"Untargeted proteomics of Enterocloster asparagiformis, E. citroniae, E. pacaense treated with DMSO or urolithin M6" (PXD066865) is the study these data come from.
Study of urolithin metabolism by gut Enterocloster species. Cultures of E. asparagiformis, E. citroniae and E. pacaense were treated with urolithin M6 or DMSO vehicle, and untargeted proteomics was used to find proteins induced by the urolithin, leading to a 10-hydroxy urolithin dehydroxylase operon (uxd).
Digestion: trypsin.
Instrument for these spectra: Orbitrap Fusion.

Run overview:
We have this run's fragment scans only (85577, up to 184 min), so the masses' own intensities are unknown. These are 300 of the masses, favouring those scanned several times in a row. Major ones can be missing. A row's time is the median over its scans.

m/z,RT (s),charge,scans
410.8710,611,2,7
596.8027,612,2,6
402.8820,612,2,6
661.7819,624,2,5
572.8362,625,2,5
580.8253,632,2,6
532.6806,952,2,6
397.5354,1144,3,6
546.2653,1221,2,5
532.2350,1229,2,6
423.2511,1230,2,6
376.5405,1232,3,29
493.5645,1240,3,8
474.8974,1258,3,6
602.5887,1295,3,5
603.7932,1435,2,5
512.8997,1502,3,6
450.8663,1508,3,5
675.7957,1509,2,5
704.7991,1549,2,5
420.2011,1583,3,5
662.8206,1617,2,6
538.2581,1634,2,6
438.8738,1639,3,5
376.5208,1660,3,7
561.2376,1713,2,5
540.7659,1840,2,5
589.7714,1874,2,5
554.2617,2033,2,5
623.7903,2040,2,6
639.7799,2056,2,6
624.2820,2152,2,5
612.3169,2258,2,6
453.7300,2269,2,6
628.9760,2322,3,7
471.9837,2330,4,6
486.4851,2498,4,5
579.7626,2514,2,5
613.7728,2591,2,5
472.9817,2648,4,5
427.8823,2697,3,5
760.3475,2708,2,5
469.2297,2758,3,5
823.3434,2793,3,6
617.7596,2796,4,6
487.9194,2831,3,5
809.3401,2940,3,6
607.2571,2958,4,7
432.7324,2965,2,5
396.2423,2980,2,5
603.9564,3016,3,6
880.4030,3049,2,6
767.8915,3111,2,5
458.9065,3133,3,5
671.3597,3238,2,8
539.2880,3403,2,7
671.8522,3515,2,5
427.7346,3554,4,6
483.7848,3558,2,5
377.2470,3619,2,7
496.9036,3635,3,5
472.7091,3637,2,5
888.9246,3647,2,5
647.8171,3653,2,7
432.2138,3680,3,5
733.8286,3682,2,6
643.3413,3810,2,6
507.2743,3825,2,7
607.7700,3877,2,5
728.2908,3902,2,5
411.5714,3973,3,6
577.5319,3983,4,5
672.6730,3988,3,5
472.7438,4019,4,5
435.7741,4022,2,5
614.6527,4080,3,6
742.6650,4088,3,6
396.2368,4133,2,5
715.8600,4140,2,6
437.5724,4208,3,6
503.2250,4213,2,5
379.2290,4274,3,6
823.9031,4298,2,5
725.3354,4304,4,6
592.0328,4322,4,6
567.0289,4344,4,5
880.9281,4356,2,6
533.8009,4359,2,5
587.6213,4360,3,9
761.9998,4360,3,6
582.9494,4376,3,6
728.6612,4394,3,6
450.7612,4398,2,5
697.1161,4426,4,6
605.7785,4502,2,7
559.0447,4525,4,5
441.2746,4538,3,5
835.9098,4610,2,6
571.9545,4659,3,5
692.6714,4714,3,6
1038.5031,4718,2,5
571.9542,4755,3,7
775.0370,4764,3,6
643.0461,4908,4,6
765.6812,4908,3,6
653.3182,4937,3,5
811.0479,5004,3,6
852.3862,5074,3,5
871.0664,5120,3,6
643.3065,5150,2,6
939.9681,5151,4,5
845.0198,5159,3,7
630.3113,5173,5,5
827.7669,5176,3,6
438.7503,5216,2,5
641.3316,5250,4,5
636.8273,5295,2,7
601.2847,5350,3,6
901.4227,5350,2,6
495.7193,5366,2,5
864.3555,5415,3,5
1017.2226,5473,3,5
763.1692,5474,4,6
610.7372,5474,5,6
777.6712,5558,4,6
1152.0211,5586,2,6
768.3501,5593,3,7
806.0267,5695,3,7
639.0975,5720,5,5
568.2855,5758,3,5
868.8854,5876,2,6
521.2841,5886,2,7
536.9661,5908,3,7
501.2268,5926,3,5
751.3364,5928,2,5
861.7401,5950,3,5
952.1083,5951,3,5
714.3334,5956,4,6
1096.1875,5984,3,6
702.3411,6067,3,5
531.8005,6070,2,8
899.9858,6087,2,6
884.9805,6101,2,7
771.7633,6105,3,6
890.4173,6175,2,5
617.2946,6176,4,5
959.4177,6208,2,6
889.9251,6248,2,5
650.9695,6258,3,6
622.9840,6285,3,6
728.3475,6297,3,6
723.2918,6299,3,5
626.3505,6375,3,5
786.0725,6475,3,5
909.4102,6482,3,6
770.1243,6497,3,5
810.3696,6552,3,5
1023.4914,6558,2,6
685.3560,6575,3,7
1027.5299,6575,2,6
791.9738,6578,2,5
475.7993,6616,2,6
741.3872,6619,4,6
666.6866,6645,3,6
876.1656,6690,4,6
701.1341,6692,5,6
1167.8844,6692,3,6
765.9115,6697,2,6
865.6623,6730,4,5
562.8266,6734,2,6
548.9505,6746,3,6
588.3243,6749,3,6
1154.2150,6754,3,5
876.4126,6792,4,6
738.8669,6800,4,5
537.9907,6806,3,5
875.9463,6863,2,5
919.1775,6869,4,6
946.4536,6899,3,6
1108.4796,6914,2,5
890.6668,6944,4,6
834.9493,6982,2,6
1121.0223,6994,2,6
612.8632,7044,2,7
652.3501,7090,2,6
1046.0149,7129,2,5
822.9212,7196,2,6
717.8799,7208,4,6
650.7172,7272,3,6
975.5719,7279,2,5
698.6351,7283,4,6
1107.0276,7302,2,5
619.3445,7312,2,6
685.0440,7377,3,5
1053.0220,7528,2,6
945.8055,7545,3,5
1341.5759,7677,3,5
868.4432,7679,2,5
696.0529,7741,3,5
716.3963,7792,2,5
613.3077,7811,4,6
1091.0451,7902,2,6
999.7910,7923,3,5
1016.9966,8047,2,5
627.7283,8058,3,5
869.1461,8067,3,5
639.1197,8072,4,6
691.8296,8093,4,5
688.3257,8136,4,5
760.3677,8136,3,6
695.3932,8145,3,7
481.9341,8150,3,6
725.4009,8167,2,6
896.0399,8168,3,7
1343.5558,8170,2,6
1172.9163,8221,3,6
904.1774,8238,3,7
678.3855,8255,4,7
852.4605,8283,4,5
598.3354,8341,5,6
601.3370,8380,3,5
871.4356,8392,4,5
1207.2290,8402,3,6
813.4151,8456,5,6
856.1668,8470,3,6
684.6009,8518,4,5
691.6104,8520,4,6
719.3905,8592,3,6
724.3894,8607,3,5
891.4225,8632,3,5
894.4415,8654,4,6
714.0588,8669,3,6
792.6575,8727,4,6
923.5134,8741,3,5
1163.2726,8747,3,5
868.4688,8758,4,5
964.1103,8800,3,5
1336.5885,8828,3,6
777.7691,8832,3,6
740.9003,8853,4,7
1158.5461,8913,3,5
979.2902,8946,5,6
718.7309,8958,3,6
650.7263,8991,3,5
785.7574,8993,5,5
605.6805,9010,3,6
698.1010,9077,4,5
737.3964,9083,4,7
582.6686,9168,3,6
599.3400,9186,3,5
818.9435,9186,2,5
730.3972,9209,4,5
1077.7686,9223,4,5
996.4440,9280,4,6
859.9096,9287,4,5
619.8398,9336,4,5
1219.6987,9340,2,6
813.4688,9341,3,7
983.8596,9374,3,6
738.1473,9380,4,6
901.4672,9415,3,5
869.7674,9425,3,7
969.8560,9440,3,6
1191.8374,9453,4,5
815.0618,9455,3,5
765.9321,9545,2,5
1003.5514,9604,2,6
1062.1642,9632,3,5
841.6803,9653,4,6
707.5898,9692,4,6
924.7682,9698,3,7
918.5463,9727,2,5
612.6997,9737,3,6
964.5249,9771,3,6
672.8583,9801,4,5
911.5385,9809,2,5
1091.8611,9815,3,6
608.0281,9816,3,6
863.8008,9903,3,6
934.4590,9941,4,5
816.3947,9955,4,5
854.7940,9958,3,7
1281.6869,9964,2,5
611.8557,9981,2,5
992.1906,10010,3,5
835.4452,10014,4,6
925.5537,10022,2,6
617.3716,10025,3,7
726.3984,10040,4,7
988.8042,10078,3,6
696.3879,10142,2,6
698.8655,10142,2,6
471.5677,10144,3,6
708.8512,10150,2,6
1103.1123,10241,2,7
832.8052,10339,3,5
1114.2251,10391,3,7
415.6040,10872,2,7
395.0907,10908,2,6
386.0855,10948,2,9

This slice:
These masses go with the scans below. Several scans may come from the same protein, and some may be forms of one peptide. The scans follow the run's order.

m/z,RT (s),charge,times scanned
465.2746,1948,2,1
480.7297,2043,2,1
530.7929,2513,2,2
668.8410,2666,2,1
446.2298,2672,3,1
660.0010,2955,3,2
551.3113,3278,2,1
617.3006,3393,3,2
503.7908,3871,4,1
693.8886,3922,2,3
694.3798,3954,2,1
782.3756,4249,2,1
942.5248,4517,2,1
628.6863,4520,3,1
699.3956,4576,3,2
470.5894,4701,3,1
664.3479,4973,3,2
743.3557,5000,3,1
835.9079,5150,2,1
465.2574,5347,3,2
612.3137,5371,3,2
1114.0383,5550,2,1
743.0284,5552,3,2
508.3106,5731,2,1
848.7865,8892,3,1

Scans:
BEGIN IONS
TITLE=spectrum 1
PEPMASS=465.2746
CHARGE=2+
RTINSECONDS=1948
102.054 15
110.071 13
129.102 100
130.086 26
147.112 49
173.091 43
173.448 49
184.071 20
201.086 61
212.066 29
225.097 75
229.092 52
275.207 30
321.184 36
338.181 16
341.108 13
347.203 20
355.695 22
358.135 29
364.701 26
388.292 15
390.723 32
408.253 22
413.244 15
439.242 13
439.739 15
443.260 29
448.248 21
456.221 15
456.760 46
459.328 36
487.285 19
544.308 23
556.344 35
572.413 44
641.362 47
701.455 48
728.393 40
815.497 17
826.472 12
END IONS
ID: NNELAIKK
Reliability: firm
Source protein: Flotillin (ABID13_003484, A0ABV2G0M6, Enterocloster citroniae)
Peaks accounted for: y1-H2O (129.102), b2 (229.092), y1 (147.112), y6 (701.455), parent-NH3²⁺ (456.760), y5 (572.413), y4 (459.328), y2 (275.207), b3 (358.135), b2-NH3 (212.066), y1-NH3 (130.086), y7²⁺ (408.253), y7 (815.497), immonium E (102.054), y3 (388.292), b3-NH3 (341.108)
Another precursor seems to contribute: AESPGPSVGK, 2+, precursor 464.74. Ions: b2 (201.086), y5 (487.285), y6 (544.308), y7 (641.362), y8 (728.393)

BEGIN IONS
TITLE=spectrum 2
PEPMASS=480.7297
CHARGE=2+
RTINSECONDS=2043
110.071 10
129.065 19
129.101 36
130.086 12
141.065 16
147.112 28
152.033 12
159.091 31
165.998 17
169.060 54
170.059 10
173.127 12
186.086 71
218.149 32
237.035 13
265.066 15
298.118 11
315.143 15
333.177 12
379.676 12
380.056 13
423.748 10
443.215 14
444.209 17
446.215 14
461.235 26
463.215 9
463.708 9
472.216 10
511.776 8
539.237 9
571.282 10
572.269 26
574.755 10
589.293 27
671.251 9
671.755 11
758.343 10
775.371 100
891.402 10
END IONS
ID: unassigned

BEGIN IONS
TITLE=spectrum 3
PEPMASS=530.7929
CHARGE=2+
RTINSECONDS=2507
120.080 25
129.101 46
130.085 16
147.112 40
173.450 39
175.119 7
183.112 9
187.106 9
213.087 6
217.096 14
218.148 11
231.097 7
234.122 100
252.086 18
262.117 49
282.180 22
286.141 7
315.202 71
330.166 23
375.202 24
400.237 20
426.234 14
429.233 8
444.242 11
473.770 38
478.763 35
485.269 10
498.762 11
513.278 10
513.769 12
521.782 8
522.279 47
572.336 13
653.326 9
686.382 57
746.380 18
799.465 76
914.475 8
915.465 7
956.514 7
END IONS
ID: NFLNKEPAK
Reliability: firm
Source protein: Flotillin (ABID13_003484, A0ABV2G0M6, Enterocloster citroniae)
Peaks accounted for: a2 (234.122), y7 (799.465), y3 (315.202), y6 (686.382), b2 (262.117), parent-NH3²⁺ (522.279), y1-H2O (129.101), y1 (147.112), y8²⁺ (473.770), immonium F (120.080), b3 (375.202), y7²⁺ (400.237), b6 (746.380), y1-NH3 (130.085), y4-H2O (426.234), y5 (572.336), y4 (444.242), y2 (218.148), int LNKE (485.269), b8 (914.475), parent-H2O²⁺ (521.782)

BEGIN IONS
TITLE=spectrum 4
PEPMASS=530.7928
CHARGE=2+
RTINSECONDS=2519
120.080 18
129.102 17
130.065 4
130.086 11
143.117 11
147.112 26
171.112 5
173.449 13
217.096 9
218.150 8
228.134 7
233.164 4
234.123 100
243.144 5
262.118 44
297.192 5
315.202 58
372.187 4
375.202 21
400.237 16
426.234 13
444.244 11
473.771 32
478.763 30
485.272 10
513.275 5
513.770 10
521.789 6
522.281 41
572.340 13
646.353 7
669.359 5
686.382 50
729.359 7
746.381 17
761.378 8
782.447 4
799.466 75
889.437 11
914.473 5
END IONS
The same precursor as scan 3 and at about the same time. The peaks in common include scan 3's y2, y3, y4, y5, y6, y7, y7²⁺ and y8²⁺.
ID: NFLNKEPAK
Reliability: firm
Source protein: Flotillin (ABID13_003484, A0ABV2G0M6, Enterocloster citroniae)
Peaks accounted for: a2 (234.123), y7 (799.466), y3 (315.202), y6 (686.382), b2 (262.118), parent-NH3²⁺ (522.281), y8²⁺ (473.771), y1 (147.112), b3 (375.202), immonium F (120.080), b6 (746.381), y1-H2O (129.102), y7²⁺ (400.237), y5 (572.340), y4-H2O (426.234), y1-NH3 (130.086), y4 (444.244), int LNKE (485.272), y2 (218.150), b6-NH3 (729.359), int LN (228.134), parent-H2O²⁺ (521.789), b8 (914.473), int NK (243.144), y3-H2O (297.192), y6-NH3 (669.359), y7-NH3 (782.447), int NKE (372.187)

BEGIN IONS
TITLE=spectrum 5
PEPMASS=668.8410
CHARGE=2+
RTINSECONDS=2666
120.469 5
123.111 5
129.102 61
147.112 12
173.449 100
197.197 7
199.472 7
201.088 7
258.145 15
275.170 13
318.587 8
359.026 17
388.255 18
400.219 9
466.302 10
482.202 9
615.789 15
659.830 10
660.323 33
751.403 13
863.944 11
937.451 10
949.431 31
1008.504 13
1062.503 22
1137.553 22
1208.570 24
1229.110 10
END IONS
ID: KAEADAAYEIQK
Reliability: firm
Source protein: Flotillin (ABID13_003484, A0ABV2G0M6, Enterocloster citroniae)
Peaks accounted for: y1-H2O (129.102), parent-NH3²⁺ (660.323), b9 (949.431), y11 (1208.570), b10 (1062.503), y10 (1137.553), y3 (388.255), y2-NH3 (258.145), y9 (1008.504), y2 (275.170), y6 (751.403), y1 (147.112), parent-H2O²⁺ (659.830), y8 (937.451), b4 (400.219), int AE (201.088)

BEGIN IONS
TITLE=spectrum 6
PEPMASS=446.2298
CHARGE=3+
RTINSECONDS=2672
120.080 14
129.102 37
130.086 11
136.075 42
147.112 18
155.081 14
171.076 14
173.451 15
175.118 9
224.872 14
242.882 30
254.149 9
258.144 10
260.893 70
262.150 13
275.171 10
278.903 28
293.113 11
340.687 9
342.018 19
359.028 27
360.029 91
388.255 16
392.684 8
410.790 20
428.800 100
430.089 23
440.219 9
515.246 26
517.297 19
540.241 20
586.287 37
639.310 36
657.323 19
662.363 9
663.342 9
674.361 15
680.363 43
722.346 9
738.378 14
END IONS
Same neutral mass as scan 5, at another charge and at about the same time. The peaks in common include that scan's y1, y2 and y3.
ID: KAEADAAYEIQK
Reliability: firm
Source protein: Flotillin (ABID13_003484, A0ABV2G0M6, Enterocloster citroniae)
Peaks accounted for: y5 (680.363), immonium Y (136.075), b6 (586.287), y1-H2O (129.102), b7-H2O (639.310), b5 (515.246), b7 (657.323), y4 (517.297), y1 (147.112), y3 (388.255), y1-NH3 (130.086), y2 (275.171), y2-NH3 (258.144), y5-NH3 (663.342), y5-H2O (662.363), parent-H2O³⁺ (440.219), y5²⁺ (340.687)

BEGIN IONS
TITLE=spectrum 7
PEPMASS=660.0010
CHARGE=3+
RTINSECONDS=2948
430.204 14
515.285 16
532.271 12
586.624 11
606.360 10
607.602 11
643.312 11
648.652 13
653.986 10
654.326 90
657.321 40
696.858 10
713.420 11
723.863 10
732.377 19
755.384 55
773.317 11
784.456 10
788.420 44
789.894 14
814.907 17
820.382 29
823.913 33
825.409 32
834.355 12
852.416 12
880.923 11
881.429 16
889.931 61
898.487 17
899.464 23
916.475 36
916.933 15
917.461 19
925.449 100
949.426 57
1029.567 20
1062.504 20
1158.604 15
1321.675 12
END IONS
Against scan 6, this peptide measures about 641.31 Da heavier. Shared peaks include that scan's b7. Shifted by that mass: scan 6's y1 to 788.420 (y6 here), y2 to 916.475 (y7 here), y3 to 1029.567 (y8 here), y4 to 1158.604 (y9 here), y5 to 1321.675 (y10 here).
ID: KAEADAAYEIQKQEQQK
Reliability: firm
Source protein: Flotillin (ABID13_003484, A0ABV2G0M6, Enterocloster citroniae)
Peaks accounted for: y16²⁺ (925.449), parent-NH3³⁺ (654.326), y15²⁺ (889.931), b9 (949.426), y6 (788.420), b7 (657.321), y7 (916.475), y14²⁺ (825.409), b8 (820.382), y7-NH3 (899.464), y8 (1029.567), b10 (1062.504), y12²⁺ (732.377), y15-H2O²⁺ M+1 (881.429), y8²⁺ (515.285), y16-NH3²⁺ (916.933), y9 (1158.604), y13²⁺ (789.894), y10 (1321.675), b15²⁺ (852.416), y4 (532.271), y15-H2O²⁺ (880.923), y11²⁺ (696.858), b13²⁺ (723.863)

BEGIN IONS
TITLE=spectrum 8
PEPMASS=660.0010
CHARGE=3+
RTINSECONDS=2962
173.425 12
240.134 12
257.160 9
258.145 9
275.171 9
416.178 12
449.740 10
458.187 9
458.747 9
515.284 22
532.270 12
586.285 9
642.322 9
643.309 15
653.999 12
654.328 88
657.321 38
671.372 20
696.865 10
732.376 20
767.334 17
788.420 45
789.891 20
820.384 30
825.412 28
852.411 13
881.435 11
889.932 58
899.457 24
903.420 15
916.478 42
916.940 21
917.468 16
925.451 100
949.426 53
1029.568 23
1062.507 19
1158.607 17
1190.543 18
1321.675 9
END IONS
Same precursor as scan 7 and at about the same time. The peaks in common include scan 7's y9, y10, y11²⁺, y12²⁺, y13²⁺, y14²⁺, y15²⁺ and y16²⁺.
ID: KAEADAAYEIQKQEQQK
Reliability: firm
Source protein: Flotillin (ABID13_003484, A0ABV2G0M6, Enterocloster citroniae)
Peaks accounted for: y16²⁺ (925.451), parent-NH3³⁺ (654.328), y15²⁺ (889.932), b9 (949.426), y6 (788.420), y7 (916.478), b7 (657.321), b8 (820.384), y14²⁺ (825.412), y7-NH3 (899.457), y8 (1029.568), y8²⁺ (515.284), y16-NH3²⁺ (916.940), y13²⁺ (789.891), y12²⁺ (732.376), b10 (1062.507), y9 (1158.607), y5-NH3 (643.309), b15²⁺ (852.411), y4 (532.270), parent-H2O³⁺ (653.999), y7-H2O²⁺ (449.740), y11²⁺ (696.865), y10 (1321.675), y2 (275.171), y2-H2O (257.160), y7²⁺ (458.747), y5-H2O (642.322), b6 (586.285), y2-NH3 (258.145)

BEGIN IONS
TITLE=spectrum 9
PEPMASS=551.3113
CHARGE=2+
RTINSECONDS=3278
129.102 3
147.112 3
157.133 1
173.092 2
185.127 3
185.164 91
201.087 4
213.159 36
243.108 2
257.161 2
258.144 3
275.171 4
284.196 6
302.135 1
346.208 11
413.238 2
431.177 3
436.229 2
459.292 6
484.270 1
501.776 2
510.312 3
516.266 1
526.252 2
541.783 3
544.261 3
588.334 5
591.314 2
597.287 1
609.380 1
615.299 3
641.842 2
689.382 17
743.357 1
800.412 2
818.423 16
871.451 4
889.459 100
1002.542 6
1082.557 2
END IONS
ID: VIAETEIAQK
Reliability: firm
Source protein: Flotillin (ABID13_003484, A0ABV2G0M6, Enterocloster citroniae)
Peaks accounted for: y8 (889.459), a2 (185.164), b2 (213.159), y6 (689.382), y7 (818.423), y3 (346.208), b3 (284.196), y4 (459.292), y9 (1002.542), y5 (588.334), y2 (275.171), int AE (201.087), y8-H2O (871.451), y1-H2O (129.102), y1 (147.112), int AETE (431.177), int IA (185.127), y2-NH3 (258.144), y8-H2O²⁺ (436.229), b4 (413.238), y7-H2O (800.412), int AE-CO (173.092), y2-H2O (257.161), y9²⁺ (501.776), int AET (302.135), int IA-CO (157.133)

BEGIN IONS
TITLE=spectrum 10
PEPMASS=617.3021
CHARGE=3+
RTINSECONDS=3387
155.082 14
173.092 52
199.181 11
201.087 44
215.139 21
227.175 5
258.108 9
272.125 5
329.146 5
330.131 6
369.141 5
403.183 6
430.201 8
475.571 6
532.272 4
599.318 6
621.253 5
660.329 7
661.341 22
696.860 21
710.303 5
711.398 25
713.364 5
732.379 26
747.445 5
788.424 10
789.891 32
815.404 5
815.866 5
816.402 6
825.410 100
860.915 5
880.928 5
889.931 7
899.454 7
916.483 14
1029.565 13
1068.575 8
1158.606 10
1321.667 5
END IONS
Compared with scan 7, this peptide measures about 128.10 Da lighter. The peaks in common include scan 7's y8, y9, y10, y11²⁺, y12²⁺, y13²⁺, y14²⁺ and y15²⁺.
ID: AEADAAYEIQKQEQQK
Reliability: firm
Source protein: Flotillin (ABID13_003484, A0ABV2G0M6, Enterocloster citroniae)
Peaks accounted for: y14²⁺ (825.410), a2 (173.092), b2 (201.087), y13²⁺ (789.891), y12²⁺ (732.379), y10²⁺ (661.341), y11²⁺ (696.860), y7 (916.483), y8 (1029.565), y6 (788.424), y9 (1158.606), int QE (258.108), y5 (660.329), y15²⁺ (889.931), y7-NH3 (899.454), y14-H2O²⁺ (816.402), b4-H2O (369.141), y10 (1321.667), int ADAA (329.146), y15-H2O²⁺ (880.928), b3 (272.125), y4 (532.272)

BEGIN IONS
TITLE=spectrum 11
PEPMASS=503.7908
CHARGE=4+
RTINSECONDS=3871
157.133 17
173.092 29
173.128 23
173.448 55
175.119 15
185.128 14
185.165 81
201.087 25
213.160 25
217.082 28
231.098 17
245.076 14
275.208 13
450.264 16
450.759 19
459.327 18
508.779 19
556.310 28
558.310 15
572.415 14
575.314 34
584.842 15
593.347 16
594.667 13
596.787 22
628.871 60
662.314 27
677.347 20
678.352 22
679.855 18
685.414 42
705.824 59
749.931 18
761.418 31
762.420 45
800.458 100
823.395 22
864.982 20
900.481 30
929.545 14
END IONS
Compared with scan 1, the neutral mass is about 1082.60 Da heavier. Shared peaks include scan 1's y2, y4 and y5.
ID: VIAETEIAQKNNELAIKK
Reliability: firm
Source protein: Flotillin (ABID13_003484, A0ABV2G0M6, Enterocloster citroniae)
Peaks accounted for: y14²⁺ (800.458), a2 (185.165), y11²⁺ (628.871), y12²⁺ (685.414), y16²⁺ (900.481), int AE-CO (173.092), int AE (201.087), b2 (213.160), y15²⁺ (864.982), y13²⁺ (749.931), y4 (459.327), int ET (231.098), int IA-CO (157.133), y10²⁺ (593.347), y10-NH3²⁺ (584.842), y5 (572.415), y8 (929.545), int IA (185.128), y2 (275.208)

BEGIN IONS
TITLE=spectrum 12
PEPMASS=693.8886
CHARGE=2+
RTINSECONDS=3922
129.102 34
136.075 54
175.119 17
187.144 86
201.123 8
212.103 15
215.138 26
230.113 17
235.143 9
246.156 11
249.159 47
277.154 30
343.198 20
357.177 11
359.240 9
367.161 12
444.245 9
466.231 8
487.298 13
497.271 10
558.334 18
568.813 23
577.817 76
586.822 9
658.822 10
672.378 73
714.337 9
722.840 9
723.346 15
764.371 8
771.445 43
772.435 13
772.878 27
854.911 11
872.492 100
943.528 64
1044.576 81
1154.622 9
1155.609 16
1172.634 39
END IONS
ID: TIQTATVNAQIAR
Reliability: firm
Source protein: Flotillin (ABID13_003484, A0ABV2G0M6, Enterocloster citroniae)
Peaks accounted for: y8 (872.492), a2 (187.144), y10 (1044.576), y11-H2O²⁺ (577.817), y6 (672.378), y9 (943.528), y7 (771.445), y11 (1172.634), b2 (215.138), b3 (343.198), y5 (558.334), int QT (230.113), y1 (175.119), y11-NH3 (1155.609), int QT-H2O (212.103), y4 (487.298), y2 (246.156), b5-H2O (497.271), b4 (444.245), y3 (359.240), y11-H2O (1154.622), y11²⁺ (586.822), int TV (201.123)

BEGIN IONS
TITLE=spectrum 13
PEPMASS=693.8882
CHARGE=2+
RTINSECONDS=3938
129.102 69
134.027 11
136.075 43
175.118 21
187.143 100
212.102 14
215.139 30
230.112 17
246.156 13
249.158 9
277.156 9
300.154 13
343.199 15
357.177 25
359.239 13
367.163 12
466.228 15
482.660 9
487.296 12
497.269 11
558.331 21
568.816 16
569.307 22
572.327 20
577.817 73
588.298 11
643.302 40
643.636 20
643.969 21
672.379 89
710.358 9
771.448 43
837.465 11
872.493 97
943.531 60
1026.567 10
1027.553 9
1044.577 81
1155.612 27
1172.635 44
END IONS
The same precursor as scan 12 and at about the same time. Shared peaks include that scan's y4, y5, y6, y7, y8, y9, y10 and y11.
ID: TIQTATVNAQIAR
Reliability: firm
Source protein: Flotillin (ABID13_003484, A0ABV2G0M6, Enterocloster citroniae)
Peaks accounted for: a2 (187.143), y8 (872.493), y6 (672.379), y10 (1044.577), y11-H2O²⁺ (577.817), y9 (943.531), y11 (1172.635), y7 (771.448), b2 (215.139), y11-NH3 (1155.612), y5 (558.331), y1 (175.118), int QT (230.112), b3 (343.199), int QT-H2O (212.102), y2 (246.156), y3 (359.239), y4 (487.296), b5-H2O (497.269), y10-H2O (1026.567), y10-NH3 (1027.553)

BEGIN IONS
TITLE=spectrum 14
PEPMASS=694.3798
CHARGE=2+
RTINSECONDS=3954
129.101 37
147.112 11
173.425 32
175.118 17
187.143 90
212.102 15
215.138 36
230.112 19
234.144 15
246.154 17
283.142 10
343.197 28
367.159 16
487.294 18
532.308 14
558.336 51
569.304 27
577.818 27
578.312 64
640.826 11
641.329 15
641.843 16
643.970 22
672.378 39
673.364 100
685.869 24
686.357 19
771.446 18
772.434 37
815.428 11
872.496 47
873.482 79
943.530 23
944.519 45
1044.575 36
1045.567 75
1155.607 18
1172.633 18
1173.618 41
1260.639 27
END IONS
Compared with scan 12, this peptide measures about 0.98 Da heavier. The peaks in common include scan 12's b2, b3, y1, y2, y4 and y5. Shifted by that mass: that scan's y6 to 673.364, y7 to 772.434, y8 to 873.482, y9 to 944.519, y10 to 1045.567.
ID: TIQTATVN[+0.9840]AQIAR
Reliability: good
Source protein: Flotillin (ABID13_003484, A0ABV2G0M6, Enterocloster citroniae)
Peaks accounted for: y6 (673.364), a2 (187.143), y8 (873.482), y10 (1045.567), y11-H2O²⁺ (578.312), y5 (558.336), y9 (944.519), y11 (1173.618), y7 (772.434), b2 (215.138), b3 (343.197), parent-NH3²⁺ (685.869), int QT (230.112), y11-H2O (1155.607), y4 (487.294), y2 (246.154), y1 (175.118), int QT-H2O (212.102)

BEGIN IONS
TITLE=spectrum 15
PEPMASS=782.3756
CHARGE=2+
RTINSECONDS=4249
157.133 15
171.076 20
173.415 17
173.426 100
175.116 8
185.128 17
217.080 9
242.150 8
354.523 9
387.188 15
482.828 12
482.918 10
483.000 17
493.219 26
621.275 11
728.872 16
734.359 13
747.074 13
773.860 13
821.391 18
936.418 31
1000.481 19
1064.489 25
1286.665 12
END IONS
ID: IASDLQDSLQGNM[+15.9949]R
Reliability: firm
Source protein: Flotillin (ABID13_003484, A0ABV2G0M6, Enterocloster citroniae)
Peaks accounted for: y8 (936.418), y4 (493.219), y9 (1064.489), y9-CH4SO (1000.481), y7 (821.391), b2 (185.128), b4 (387.188), a2 (157.133), y6 (734.359), parent-NH3²⁺ (773.860), y5 (621.275), int LQ (242.150), y1 (175.116)

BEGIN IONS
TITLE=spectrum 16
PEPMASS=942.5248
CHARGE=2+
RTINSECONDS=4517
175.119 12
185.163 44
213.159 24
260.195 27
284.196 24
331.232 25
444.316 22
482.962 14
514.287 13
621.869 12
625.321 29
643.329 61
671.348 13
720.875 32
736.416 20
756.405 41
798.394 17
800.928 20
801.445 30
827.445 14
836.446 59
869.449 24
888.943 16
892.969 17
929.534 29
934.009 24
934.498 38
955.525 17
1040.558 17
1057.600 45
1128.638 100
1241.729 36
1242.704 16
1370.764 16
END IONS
Against scan 11, this peptide measures about 128.10 Da lighter. Recurring here: scan 11's b2. Shifted by that mass, divided by the ion's charge: scan 11's y4 to 331.232 (y3 here), y5 to 444.316 (y4 here), y8 to 801.445 (y7 here), y14²⁺ to 736.416 (y13²⁺ here), y15²⁺ to 800.928 (y14²⁺ here).
ID: VIAETEIAQKNNELAIK
Reliability: firm
Source protein: Flotillin (ABID13_003484, A0ABV2G0M6, Enterocloster citroniae)
Peaks accounted for: y10 (1128.638), b6 (643.329), y15²⁺ (836.446), y9 (1057.600), a2 (185.163), b7 (756.405), y11 (1241.729), b13²⁺ (720.875), y7 (801.445), y8 (929.534), b6-H2O (625.321), y2 (260.195), y3 (331.232), b2 (213.159), b3 (284.196), parent-NH3²⁺ (934.009), y4 (444.316), y14²⁺ (800.928), y13²⁺ (736.416), y9-NH3 (1040.558), y12 (1370.764), b8 (827.445), b5 (514.287)

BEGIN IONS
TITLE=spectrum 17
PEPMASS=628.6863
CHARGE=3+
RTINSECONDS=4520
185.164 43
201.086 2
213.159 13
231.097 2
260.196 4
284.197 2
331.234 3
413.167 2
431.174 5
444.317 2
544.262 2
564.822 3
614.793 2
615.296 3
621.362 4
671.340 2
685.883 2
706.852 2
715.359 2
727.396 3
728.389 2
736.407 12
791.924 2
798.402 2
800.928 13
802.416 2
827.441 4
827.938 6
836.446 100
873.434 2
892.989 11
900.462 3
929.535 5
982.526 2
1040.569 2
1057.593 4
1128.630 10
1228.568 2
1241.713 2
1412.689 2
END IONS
The same neutral mass as scan 16, in a different charge state and at about the same time. The peaks in common include scan 16's y4, y8, y9, y10, y11, y13²⁺, y14²⁺ and y15²⁺.
ID: VIAETEIAQKNNELAIK
Reliability: firm
Source protein: Flotillin (ABID13_003484, A0ABV2G0M6, Enterocloster citroniae)
Peaks accounted for: y15²⁺ (836.446), a2 (185.164), b2 (213.159), y14²⁺ (800.928), y13²⁺ (736.407), y16²⁺ (892.989), y10 (1128.630), y15-NH3²⁺ (827.938), y8 (929.535), int AETE (431.174), y11²⁺ (621.362), b8 (827.441), y9 (1057.593), y2 (260.196), y10²⁺ (564.822), y3 (331.234), y13-H2O²⁺ (727.396), y4 (444.317), y12²⁺ (685.883), int AE (201.086), y11 (1241.713), y14-H2O²⁺ (791.924), b3 (284.197), int ET (231.097), y9-NH3 (1040.569)

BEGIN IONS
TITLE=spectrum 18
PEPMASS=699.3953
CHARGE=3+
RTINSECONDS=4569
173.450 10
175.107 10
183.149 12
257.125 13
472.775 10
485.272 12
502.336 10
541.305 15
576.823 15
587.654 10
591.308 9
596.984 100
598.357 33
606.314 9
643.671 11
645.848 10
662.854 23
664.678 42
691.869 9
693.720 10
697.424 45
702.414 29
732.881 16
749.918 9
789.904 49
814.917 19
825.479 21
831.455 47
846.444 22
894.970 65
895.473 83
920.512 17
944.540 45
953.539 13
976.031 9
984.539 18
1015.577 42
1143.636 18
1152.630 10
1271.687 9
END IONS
ID: KQEVLVQQQALEAEINKK
Reliability: firm
Source protein: Flotillin (ABID13_003484, A0ABV2G0M6, Enterocloster citroniae)
Peaks accounted for: y7 (831.455), y8 (944.540), b6 (697.424), y9 (1015.577), b5 (598.357), y6 (702.414), b7 (825.479), y17²⁺ (984.539), y10 (1143.636), y16²⁺ (920.512), b9²⁺ (541.305), b10²⁺ (576.823), int QQ (257.125), b8 (953.539), b4 (485.272), parent-NH3³⁺ (693.720), y4 (502.336), b10 (1152.630), y8²⁺ (472.775), y17-NH3²⁺ (976.031), y11 (1271.687), y13²⁺ (749.918), y12-NH3²⁺ (691.869)

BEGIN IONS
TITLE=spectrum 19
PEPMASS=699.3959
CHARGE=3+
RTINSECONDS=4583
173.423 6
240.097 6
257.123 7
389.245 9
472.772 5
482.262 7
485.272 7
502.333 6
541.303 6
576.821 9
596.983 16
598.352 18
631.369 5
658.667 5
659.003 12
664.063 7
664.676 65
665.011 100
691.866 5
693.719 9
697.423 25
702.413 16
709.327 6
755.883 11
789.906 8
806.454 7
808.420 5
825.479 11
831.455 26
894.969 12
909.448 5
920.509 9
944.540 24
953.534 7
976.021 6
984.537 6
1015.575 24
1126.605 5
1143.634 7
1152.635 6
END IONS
The same precursor as scan 18 and at about the same time. Recurring here: that scan's y6, y7, y8, y8²⁺, y9, y10, y16²⁺ and y17²⁺.
ID: KQEVLVQQQALEAEINKK
Reliability: firm
Source protein: Flotillin (ABID13_003484, A0ABV2G0M6, Enterocloster citroniae)
Peaks accounted for: y7 (831.455), b6 (697.423), y8 (944.540), y9 (1015.575), b5 (598.352), y6 (702.413), b7 (825.479), y16²⁺ (920.509), parent-NH3³⁺ (693.719), y3 (389.245), b10²⁺ (576.821), y10 (1143.634), int QQ (257.123), b4 (485.272), b8 (953.534), y14²⁺ (806.454), b9²⁺ (541.303), y4 (502.333), b10 (1152.635), y17²⁺ (984.537), y17-NH3²⁺ (976.021), y8²⁺ (472.772), y12-NH3²⁺ (691.866), y5 (631.369), y10-NH3 (1126.605)

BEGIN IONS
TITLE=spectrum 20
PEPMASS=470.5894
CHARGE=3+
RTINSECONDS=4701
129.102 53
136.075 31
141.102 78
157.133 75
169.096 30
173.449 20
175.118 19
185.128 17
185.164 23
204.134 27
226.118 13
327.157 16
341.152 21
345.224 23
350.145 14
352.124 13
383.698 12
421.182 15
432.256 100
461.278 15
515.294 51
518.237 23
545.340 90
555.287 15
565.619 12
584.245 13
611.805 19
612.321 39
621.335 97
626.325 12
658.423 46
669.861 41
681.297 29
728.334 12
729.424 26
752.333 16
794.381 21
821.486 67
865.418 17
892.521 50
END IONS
ID: APPDHAYIISGLR
Reliability: firm
Source protein: Flotillin (ABID13_003484, A0ABV2G0M6, Enterocloster citroniae)
Peaks accounted for: y4 (432.256), y11²⁺ (621.335), y5 (545.340), a2 (141.102), y7 (821.486), y9²⁺ (515.294), y8 (892.521), y6 (658.423), y12²⁺ (669.861), immonium Y (136.075), b2 (169.096), int PPDHAY (681.297), y3 (345.224), b5 (518.237), y1 (175.118), b8 (865.418), b7 (752.333), int PDHA (421.182), int AYII (461.278), int PDH (350.145), int PDHAY (584.245)

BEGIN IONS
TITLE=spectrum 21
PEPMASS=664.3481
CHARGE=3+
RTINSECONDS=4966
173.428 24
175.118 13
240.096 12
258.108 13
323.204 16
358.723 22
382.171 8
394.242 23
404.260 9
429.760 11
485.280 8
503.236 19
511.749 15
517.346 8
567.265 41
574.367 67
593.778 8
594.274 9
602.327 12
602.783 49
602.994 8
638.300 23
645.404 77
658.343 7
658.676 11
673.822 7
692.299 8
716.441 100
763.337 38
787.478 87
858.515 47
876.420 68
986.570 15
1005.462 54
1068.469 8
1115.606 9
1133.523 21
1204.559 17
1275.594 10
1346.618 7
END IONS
ID: ADADRYAIEQAAAAGLTKR
Reliability: firm
Source protein: Flotillin (ABID13_003484, A0ABV2G0M6, Enterocloster citroniae)
Peaks accounted for: y7 (716.441), y8 (787.478), y6 (645.404), b8 (876.420), y5 (574.367), b9 (1005.462), b11²⁺ (602.783), y9 (858.515), b10²⁺ (567.265), b7 (763.337), y8²⁺ (394.242), b12²⁺ (638.300), y7²⁺ (358.723), b10 (1133.523), b9²⁺ (503.236), b11 (1204.559), y6²⁺ (323.204), y10 (986.570), b3 (258.108), y1 (175.118), b3-H2O (240.096), y17³⁺ (602.327), parent-NH3³⁺ (658.676), y9²⁺ (429.760), b12 (1275.594), y11 (1115.606), b11-NH3²⁺ (594.274), y3 (404.260), y10-NH3²⁺ (485.280), b7²⁺ (382.171), b11-H2O²⁺ (593.778), y4 (517.346), b6 (692.299), parent-H2O³⁺ (658.343), b13²⁺ (673.822)

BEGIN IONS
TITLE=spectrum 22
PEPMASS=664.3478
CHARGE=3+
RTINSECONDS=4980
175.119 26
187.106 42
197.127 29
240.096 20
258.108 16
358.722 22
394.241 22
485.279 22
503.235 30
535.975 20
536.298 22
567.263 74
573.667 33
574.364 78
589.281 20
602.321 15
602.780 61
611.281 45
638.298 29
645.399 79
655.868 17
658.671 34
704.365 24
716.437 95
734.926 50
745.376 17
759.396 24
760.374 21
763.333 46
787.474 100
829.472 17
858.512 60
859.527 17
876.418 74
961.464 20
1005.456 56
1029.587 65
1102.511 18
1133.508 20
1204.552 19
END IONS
The same precursor as scan 21 and at about the same time. Shared peaks include scan 21's y5, y6, y7, y7²⁺, y8, y8²⁺, y9 and y17³⁺.
ID: ADADRYAIEQAAAAGLTKR
Reliability: firm
Source protein: Flotillin (ABID13_003484, A0ABV2G0M6, Enterocloster citroniae)
Peaks accounted for: y8 (787.474), y7 (716.437), y6 (645.399), y5 (574.364), b10²⁺ (567.263), b8 (876.418), b11²⁺ (602.780), y9 (858.512), b9 (1005.456), b7 (763.333), parent-NH3³⁺ (658.671), b9²⁺ (503.235), b12²⁺ (638.298), y1 (175.119), y7²⁺ (358.722), y10-NH3²⁺ (485.279), y8²⁺ (394.241), b3-H2O (240.096), b10 (1133.508), b11 (1204.552), b3 (258.108), y17³⁺ (602.321)

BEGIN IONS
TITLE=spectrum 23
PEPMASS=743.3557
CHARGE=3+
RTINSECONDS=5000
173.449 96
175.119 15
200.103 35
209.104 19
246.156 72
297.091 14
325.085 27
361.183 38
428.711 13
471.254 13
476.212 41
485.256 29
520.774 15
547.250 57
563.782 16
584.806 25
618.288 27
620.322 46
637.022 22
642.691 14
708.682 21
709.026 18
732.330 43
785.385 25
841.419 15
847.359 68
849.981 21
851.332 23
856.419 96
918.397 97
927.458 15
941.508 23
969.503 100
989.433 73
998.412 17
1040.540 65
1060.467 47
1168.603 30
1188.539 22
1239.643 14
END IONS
ID: AEAERDIAIAQAAADNAAN[+0.9840]DAR
Reliability: firm
Source protein: Flotillin (ABID13_003484, A0ABV2G0M6, Enterocloster citroniae)
Peaks accounted for: b9 (969.503), y9 (918.397), b8 (856.419), y10 (989.433), y2 (246.156), y8 (847.359), b10 (1040.540), y5 (547.250), y11 (1060.467), b12²⁺ (620.322), y7 (732.330), y4 (476.212), y3 (361.183), int AQ (200.103), b11 (1168.603), b9²⁺ (485.256), y6 (618.288), b7 (785.385), b11²⁺ (584.806), a9 (941.508), y12 (1188.539), y1 (175.119), b17²⁺ (841.419), b10²⁺ (520.774), b12 (1239.643), b8²⁺ (428.711)

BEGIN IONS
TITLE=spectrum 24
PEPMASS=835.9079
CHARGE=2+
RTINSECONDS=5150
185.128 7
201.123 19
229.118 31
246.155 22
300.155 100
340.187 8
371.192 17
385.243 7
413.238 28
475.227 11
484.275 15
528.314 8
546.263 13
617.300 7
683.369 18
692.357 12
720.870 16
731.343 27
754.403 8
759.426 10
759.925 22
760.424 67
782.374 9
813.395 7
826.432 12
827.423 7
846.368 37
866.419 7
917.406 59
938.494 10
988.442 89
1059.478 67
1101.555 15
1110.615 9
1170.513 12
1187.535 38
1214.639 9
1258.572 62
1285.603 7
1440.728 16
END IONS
ID: DIAIAQAAADNAANDAR
Reliability: firm
Source protein: Flotillin (ABID13_003484, A0ABV2G0M6, Enterocloster citroniae)
Peaks accounted for: b3 (300.155), y10 (988.442), y11 (1059.478), y13 (1258.572), y9 (917.406), y12 (1187.535), y8 (846.368), b2 (229.118), b4 (413.238), y7 (731.343), y2 (246.155), a2 (201.123), b7 (683.369), b5 (484.275), y5 (546.263), y12-NH3 (1170.513), y4 (475.227), b8 (754.403), int IA (185.128), a4 (385.243), y6 (617.300)
Another precursor seems to contribute: KTPEIYFVGNSISSK, 2+, precursor 835.44. Ions: y7 (692.357), y9 (938.494), y10 (1101.555), y11 (1214.639), y13 (1440.728)

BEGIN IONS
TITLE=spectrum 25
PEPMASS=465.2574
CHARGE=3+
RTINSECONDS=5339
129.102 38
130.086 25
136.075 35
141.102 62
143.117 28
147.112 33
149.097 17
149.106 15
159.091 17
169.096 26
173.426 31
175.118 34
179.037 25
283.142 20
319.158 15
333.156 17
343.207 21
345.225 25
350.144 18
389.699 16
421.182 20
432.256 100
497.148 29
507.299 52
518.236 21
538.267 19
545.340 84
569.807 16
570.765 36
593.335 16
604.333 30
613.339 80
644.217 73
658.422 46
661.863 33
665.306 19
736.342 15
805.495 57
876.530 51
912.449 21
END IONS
ID: APPDHAFIISGLR
Reliability: firm
Source protein: a variant or close relative of Flotillin (ABID13_003484, A0ABV2G0M6, Enterocloster citroniae)
Peaks accounted for: y4 (432.256), y5 (545.340), y11²⁺ (613.339), a2 (141.102), y7 (805.495), y9²⁺ (507.299), y8 (876.530), y6 (658.422), y1 (175.118), y12²⁺ (661.863), y11-H2O²⁺ (604.333), b2 (169.096), y3 (345.225), b5 (518.236), int PDHA (421.182), int PPDHAF (665.306), int PDH (350.144), b7 (736.342)

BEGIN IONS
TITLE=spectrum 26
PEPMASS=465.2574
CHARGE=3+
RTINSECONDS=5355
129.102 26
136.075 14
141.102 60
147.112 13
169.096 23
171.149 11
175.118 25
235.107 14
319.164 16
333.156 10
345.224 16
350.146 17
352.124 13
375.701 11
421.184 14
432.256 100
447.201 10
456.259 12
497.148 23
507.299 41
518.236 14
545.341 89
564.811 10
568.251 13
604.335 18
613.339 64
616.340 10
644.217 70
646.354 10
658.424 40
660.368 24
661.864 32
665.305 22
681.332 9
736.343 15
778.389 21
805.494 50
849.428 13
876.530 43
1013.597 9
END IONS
The same precursor as scan 25 and at about the same time. The peaks in common include that scan's y4, y5, y6, y7, y8, y9²⁺, y11²⁺ and y12²⁺.
ID: APPDHAFIISGLR
Reliability: firm
Source protein: a variant or close relative of Flotillin (ABID13_003484, A0ABV2G0M6, Enterocloster citroniae)
Peaks accounted for: y4 (432.256), y5 (545.341), y11²⁺ (613.339), a2 (141.102), y7 (805.494), y8 (876.530), y9²⁺ (507.299), y6 (658.424), y12²⁺ (661.864), y1 (175.118), b2 (169.096), int PPDHAF (665.305), y11-H2O²⁺ (604.335), int PDH (350.146), y3 (345.224), b7 (736.343), int PDHA (421.184), b5 (518.236), int PDHAF (568.251), b8 (849.428), y10²⁺ (564.811), int PPDH (447.201), int PDHAFI (681.332), y9 (1013.597)

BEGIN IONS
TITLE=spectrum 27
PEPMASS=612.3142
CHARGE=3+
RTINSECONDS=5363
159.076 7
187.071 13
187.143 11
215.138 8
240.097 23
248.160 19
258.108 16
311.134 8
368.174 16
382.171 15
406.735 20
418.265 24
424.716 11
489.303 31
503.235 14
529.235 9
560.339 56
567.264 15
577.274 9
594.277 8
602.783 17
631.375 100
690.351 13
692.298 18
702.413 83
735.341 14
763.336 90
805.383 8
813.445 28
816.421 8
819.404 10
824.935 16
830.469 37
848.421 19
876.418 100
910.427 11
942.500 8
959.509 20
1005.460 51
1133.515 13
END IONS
Against scan 22, this peptide measures about 156.10 Da lighter. Recurring here: scan 22's b3, b7, b8, b9, b9²⁺, b10, b10²⁺ and b11²⁺. Moved by the same mass: that scan's y5 to 418.265 (y4 here), y6 to 489.303 (y5 here), y7 to 560.339 (y6 here), y8 to 631.375 (y7 here), y9 to 702.413 (y8 here).
ID: ADADRYAIEQAAAAGLTK
Reliability: firm
Source protein: Flotillin (ABID13_003484, A0ABV2G0M6, Enterocloster citroniae)
Peaks accounted for: b8 (876.418), y7 (631.375), b7 (763.336), y8 (702.413), y6 (560.339), b9 (1005.460), y9 (830.469), y5 (489.303), y9-NH3 (813.445), y4 (418.265), b3-H2O (240.097), y10 (959.509), y9-H2O²⁺ (406.735), y2 (248.160), a8 (848.421), b6 (692.298), b11²⁺ (602.783), b3 (258.108), y16²⁺ (824.935), b10²⁺ (567.264), b7²⁺ (382.171), a7 (735.341), b9²⁺ (503.235), b10 (1133.515), b2 (187.071), int LT-CO (187.143), b5 (529.235), y16-NH3²⁺ (816.421), int LT (215.138), a2 (159.076)

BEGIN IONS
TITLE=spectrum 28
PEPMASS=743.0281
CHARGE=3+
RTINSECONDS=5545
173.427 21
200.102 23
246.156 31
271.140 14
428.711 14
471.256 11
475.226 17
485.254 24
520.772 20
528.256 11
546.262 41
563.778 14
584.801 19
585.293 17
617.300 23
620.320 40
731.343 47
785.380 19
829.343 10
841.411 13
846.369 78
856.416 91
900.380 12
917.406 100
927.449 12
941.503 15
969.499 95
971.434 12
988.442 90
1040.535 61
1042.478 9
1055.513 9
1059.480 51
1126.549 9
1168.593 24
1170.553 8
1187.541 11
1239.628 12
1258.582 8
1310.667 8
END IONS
Relative to scan 23, this peptide measures about 0.98 Da lighter. Recurring here: that scan's b10, b10²⁺, b11, b11²⁺, b12, b12²⁺, b17²⁺ and y2. Shifted by that mass: that scan's y4 to 475.226, y5 to 546.262, y6 to 617.300, y7 to 731.343, y8 to 846.369.
ID: AEAERDIAIAQAAADNAANDAR
Reliability: firm
Source protein: Flotillin (ABID13_003484, A0ABV2G0M6, Enterocloster citroniae)
Peaks accounted for: y9 (917.406), b9 (969.499), b8 (856.416), y10 (988.442), y8 (846.369), b10 (1040.535), y11 (1059.480), y7 (731.343), y5 (546.262), b12²⁺ (620.320), y2 (246.156), b11 (1168.593), b9²⁺ (485.254), int AQ (200.102), y6 (617.300), b10²⁺ (520.772), b11²⁺ (584.801), b7 (785.380), y4 (475.226), a9 (941.503), int AQA (271.140), b8²⁺ (428.711), b17²⁺ (841.411), y9-NH3 (900.380), b12 (1239.628), y12 (1187.541), y5-H2O (528.256), y8-NH3 (829.343), y13 (1258.582), b13 (1310.667)

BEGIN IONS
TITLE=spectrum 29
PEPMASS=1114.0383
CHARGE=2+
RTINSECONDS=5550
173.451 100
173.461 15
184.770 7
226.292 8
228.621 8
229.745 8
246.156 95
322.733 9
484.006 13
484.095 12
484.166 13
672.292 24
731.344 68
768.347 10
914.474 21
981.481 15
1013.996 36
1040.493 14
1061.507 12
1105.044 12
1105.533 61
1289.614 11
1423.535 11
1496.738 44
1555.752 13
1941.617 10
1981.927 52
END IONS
ID: AEAERDIAIAQAAADNAANDAR
Reliability: tentative
Source protein: Flotillin (ABID13_003484, A0ABV2G0M6, Enterocloster citroniae), if the peptide is right
Peaks accounted for: y2 (246.156), y7 (731.344), parent-NH3²⁺ (1105.533), b20 (1981.927), b15 (1496.738), y20²⁺ (1013.996), b6 (672.292), parent-H2O²⁺ (1105.044), b7-NH3 (768.347)

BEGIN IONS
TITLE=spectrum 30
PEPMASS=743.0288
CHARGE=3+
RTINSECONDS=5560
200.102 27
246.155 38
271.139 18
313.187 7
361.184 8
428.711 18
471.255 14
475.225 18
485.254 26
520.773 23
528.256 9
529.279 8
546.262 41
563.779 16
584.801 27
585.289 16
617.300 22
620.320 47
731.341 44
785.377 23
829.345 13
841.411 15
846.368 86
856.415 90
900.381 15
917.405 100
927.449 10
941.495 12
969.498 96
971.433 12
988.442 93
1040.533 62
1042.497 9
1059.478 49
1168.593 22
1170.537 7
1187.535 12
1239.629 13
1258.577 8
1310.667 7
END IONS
The same precursor as scan 28 and at about the same time. Shared peaks include that scan's y6, y7, y8, y9, y10, y11, y12 and y13.
ID: AEAERDIAIAQAAADNAANDAR
Reliability: firm
Source protein: Flotillin (ABID13_003484, A0ABV2G0M6, Enterocloster citroniae)
Peaks accounted for: y9 (917.405), b9 (969.498), y10 (988.442), b8 (856.415), y8 (846.368), b10 (1040.533), y11 (1059.478), b12²⁺ (620.320), y7 (731.341), y5 (546.262), y2 (246.155), b11²⁺ (584.801), int AQ (200.102), b9²⁺ (485.254), b7 (785.377), b10²⁺ (520.773), y6 (617.300), b11 (1168.593), y4 (475.225), int AQA (271.139), b8²⁺ (428.711), y9-NH3 (900.381), b17²⁺ (841.411), y8-NH3 (829.345), b12 (1239.629), y12 (1187.535), y5-H2O (528.256), y13 (1258.577), y3 (361.184), int IAQ (313.187), b13 (1310.667)

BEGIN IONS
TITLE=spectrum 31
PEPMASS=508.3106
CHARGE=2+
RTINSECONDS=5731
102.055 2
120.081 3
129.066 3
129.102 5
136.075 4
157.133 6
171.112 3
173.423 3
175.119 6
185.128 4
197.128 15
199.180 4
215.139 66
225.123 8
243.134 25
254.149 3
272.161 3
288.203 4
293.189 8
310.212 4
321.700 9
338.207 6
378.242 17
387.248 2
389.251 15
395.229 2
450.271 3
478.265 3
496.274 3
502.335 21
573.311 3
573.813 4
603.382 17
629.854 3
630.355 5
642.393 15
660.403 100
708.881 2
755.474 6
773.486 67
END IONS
ID: EIIGTLTLR
Reliability: firm
Source protein: Flotillin (ABID13_003484, A0ABV2G0M6, Enterocloster citroniae)
Peaks accounted for: y6 (660.403), y7 (773.486), a2 (215.139), b2 (243.134), y4 (502.335), y5 (603.382), y7-H2O²⁺ (378.242), y3 (389.251), y6-H2O (642.393), y6-H2O²⁺ (321.700), y5-H2O²⁺ (293.189), b2-H2O (225.123), y1 (175.119), y7-H2O (755.474), b3-H2O (338.207), y2 (288.203), int IGT-H2O (254.149), int IG (171.112), int IGT (272.161), b5-H2O (496.274), b4-H2O (395.229), y7²⁺ (387.248), a1 (102.055)

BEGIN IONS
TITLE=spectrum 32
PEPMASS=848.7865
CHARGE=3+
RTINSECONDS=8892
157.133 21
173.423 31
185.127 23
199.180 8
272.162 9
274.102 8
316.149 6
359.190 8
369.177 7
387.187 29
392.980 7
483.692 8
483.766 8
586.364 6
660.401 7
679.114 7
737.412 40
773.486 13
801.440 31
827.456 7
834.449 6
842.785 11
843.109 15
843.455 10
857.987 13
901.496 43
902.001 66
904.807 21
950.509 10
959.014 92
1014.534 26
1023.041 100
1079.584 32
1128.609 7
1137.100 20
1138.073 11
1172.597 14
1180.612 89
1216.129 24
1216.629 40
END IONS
ID: IASDLQDSLQGNMREIIGTLTLR
Reliability: firm
Source protein: Flotillin (ABID13_003484, A0ABV2G0M6, Enterocloster citroniae)
Peaks accounted for: y18²⁺ (1023.041), y17²⁺ (959.014), y21²⁺ (1180.612), y16²⁺ M+1 (902.001), y16²⁺ (901.496), y13²⁺ (737.412), y22²⁺ M+1 (1216.629), y19²⁺ (1079.584), y14²⁺ (801.440), b4 (387.187), y18-NH3²⁺ (1014.534), y22²⁺ (1216.129), b2 (185.127), a2 (157.133), y20²⁺ (1137.100), parent-NH3³⁺ (843.109), y7 (773.486), y15²⁺ (857.987), parent-H2O³⁺ (842.785), y17-NH3²⁺ (950.509), b3 (272.162), int ASD (274.102), a4 (359.190), y6 (660.401), b4-H2O (369.177), y10²⁺ (586.364), int SDL (316.149)

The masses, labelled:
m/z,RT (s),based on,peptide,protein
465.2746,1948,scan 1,NNELAIKK,Flotillin (A0ABV2G0M6)
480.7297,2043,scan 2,unknown,-
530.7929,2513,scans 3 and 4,NFLNKEPAK,Flotillin (A0ABV2G0M6)
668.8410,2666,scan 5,KAEADAAYEIQK,Flotillin (A0ABV2G0M6)
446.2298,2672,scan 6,KAEADAAYEIQK,Flotillin (A0ABV2G0M6)
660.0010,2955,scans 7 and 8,KAEADAAYEIQKQEQQK,Flotillin (A0ABV2G0M6)
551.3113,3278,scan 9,VIAETEIAQK,Flotillin (A0ABV2G0M6)
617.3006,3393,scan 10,AEADAAYEIQKQEQQK,Flotillin (A0ABV2G0M6)
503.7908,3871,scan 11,VIAETEIAQKNNELAIKK,Flotillin (A0ABV2G0M6)
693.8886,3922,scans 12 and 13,TIQTATVNAQIAR,Flotillin (A0ABV2G0M6)
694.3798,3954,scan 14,TIQTATVN[+0.9840]AQIAR,Flotillin (A0ABV2G0M6)
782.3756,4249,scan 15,IASDLQDSLQGNM[+15.9949]R,Flotillin (A0ABV2G0M6)
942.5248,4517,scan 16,VIAETEIAQKNNELAIK,Flotillin (A0ABV2G0M6)
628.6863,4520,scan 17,VIAETEIAQKNNELAIK,Flotillin (A0ABV2G0M6)
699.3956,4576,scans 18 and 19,KQEVLVQQQALEAEINKK,Flotillin (A0ABV2G0M6)
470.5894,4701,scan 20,APPDHAYIISGLR,Flotillin (A0ABV2G0M6)
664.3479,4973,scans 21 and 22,ADADRYAIEQAAAAGLTKR,Flotillin (A0ABV2G0M6)
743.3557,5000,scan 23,AEAERDIAIAQAAADNAAN[+0.9840]DAR,Flotillin (A0ABV2G0M6)
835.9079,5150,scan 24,DIAIAQAAADNAANDAR,Flotillin (A0ABV2G0M6)
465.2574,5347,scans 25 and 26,APPDHAFIISGLR,a variant or close relative of Flotillin (A0ABV2G0M6)
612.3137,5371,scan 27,ADADRYAIEQAAAAGLTK,Flotillin (A0ABV2G0M6)
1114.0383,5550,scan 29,AEAERDIAIAQAAADNAANDAR (uncertain),"Flotillin (A0ABV2G0M6), if the peptide is right"
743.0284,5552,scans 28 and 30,AEAERDIAIAQAAADNAANDAR,Flotillin (A0ABV2G0M6)
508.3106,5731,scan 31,EIIGTLTLR,Flotillin (A0ABV2G0M6)
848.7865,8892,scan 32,IASDLQDSLQGNMREIIGTLTLR,Flotillin (A0ABV2G0M6)

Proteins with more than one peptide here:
- Scans 1, 3, 4, 5, 6, 7, 8, 9, 10, 11, 12, 13, 14, 15, 16, 17, 18, 19, 20, 21, 22, 23, 24, 25, 26, 27, 28, 30, 31 and 32: 19 peptides of Flotillin (ABID13_003484, A0ABV2G0M6, Enterocloster citroniae) or of its close relatives. Scan 29 may belong here too.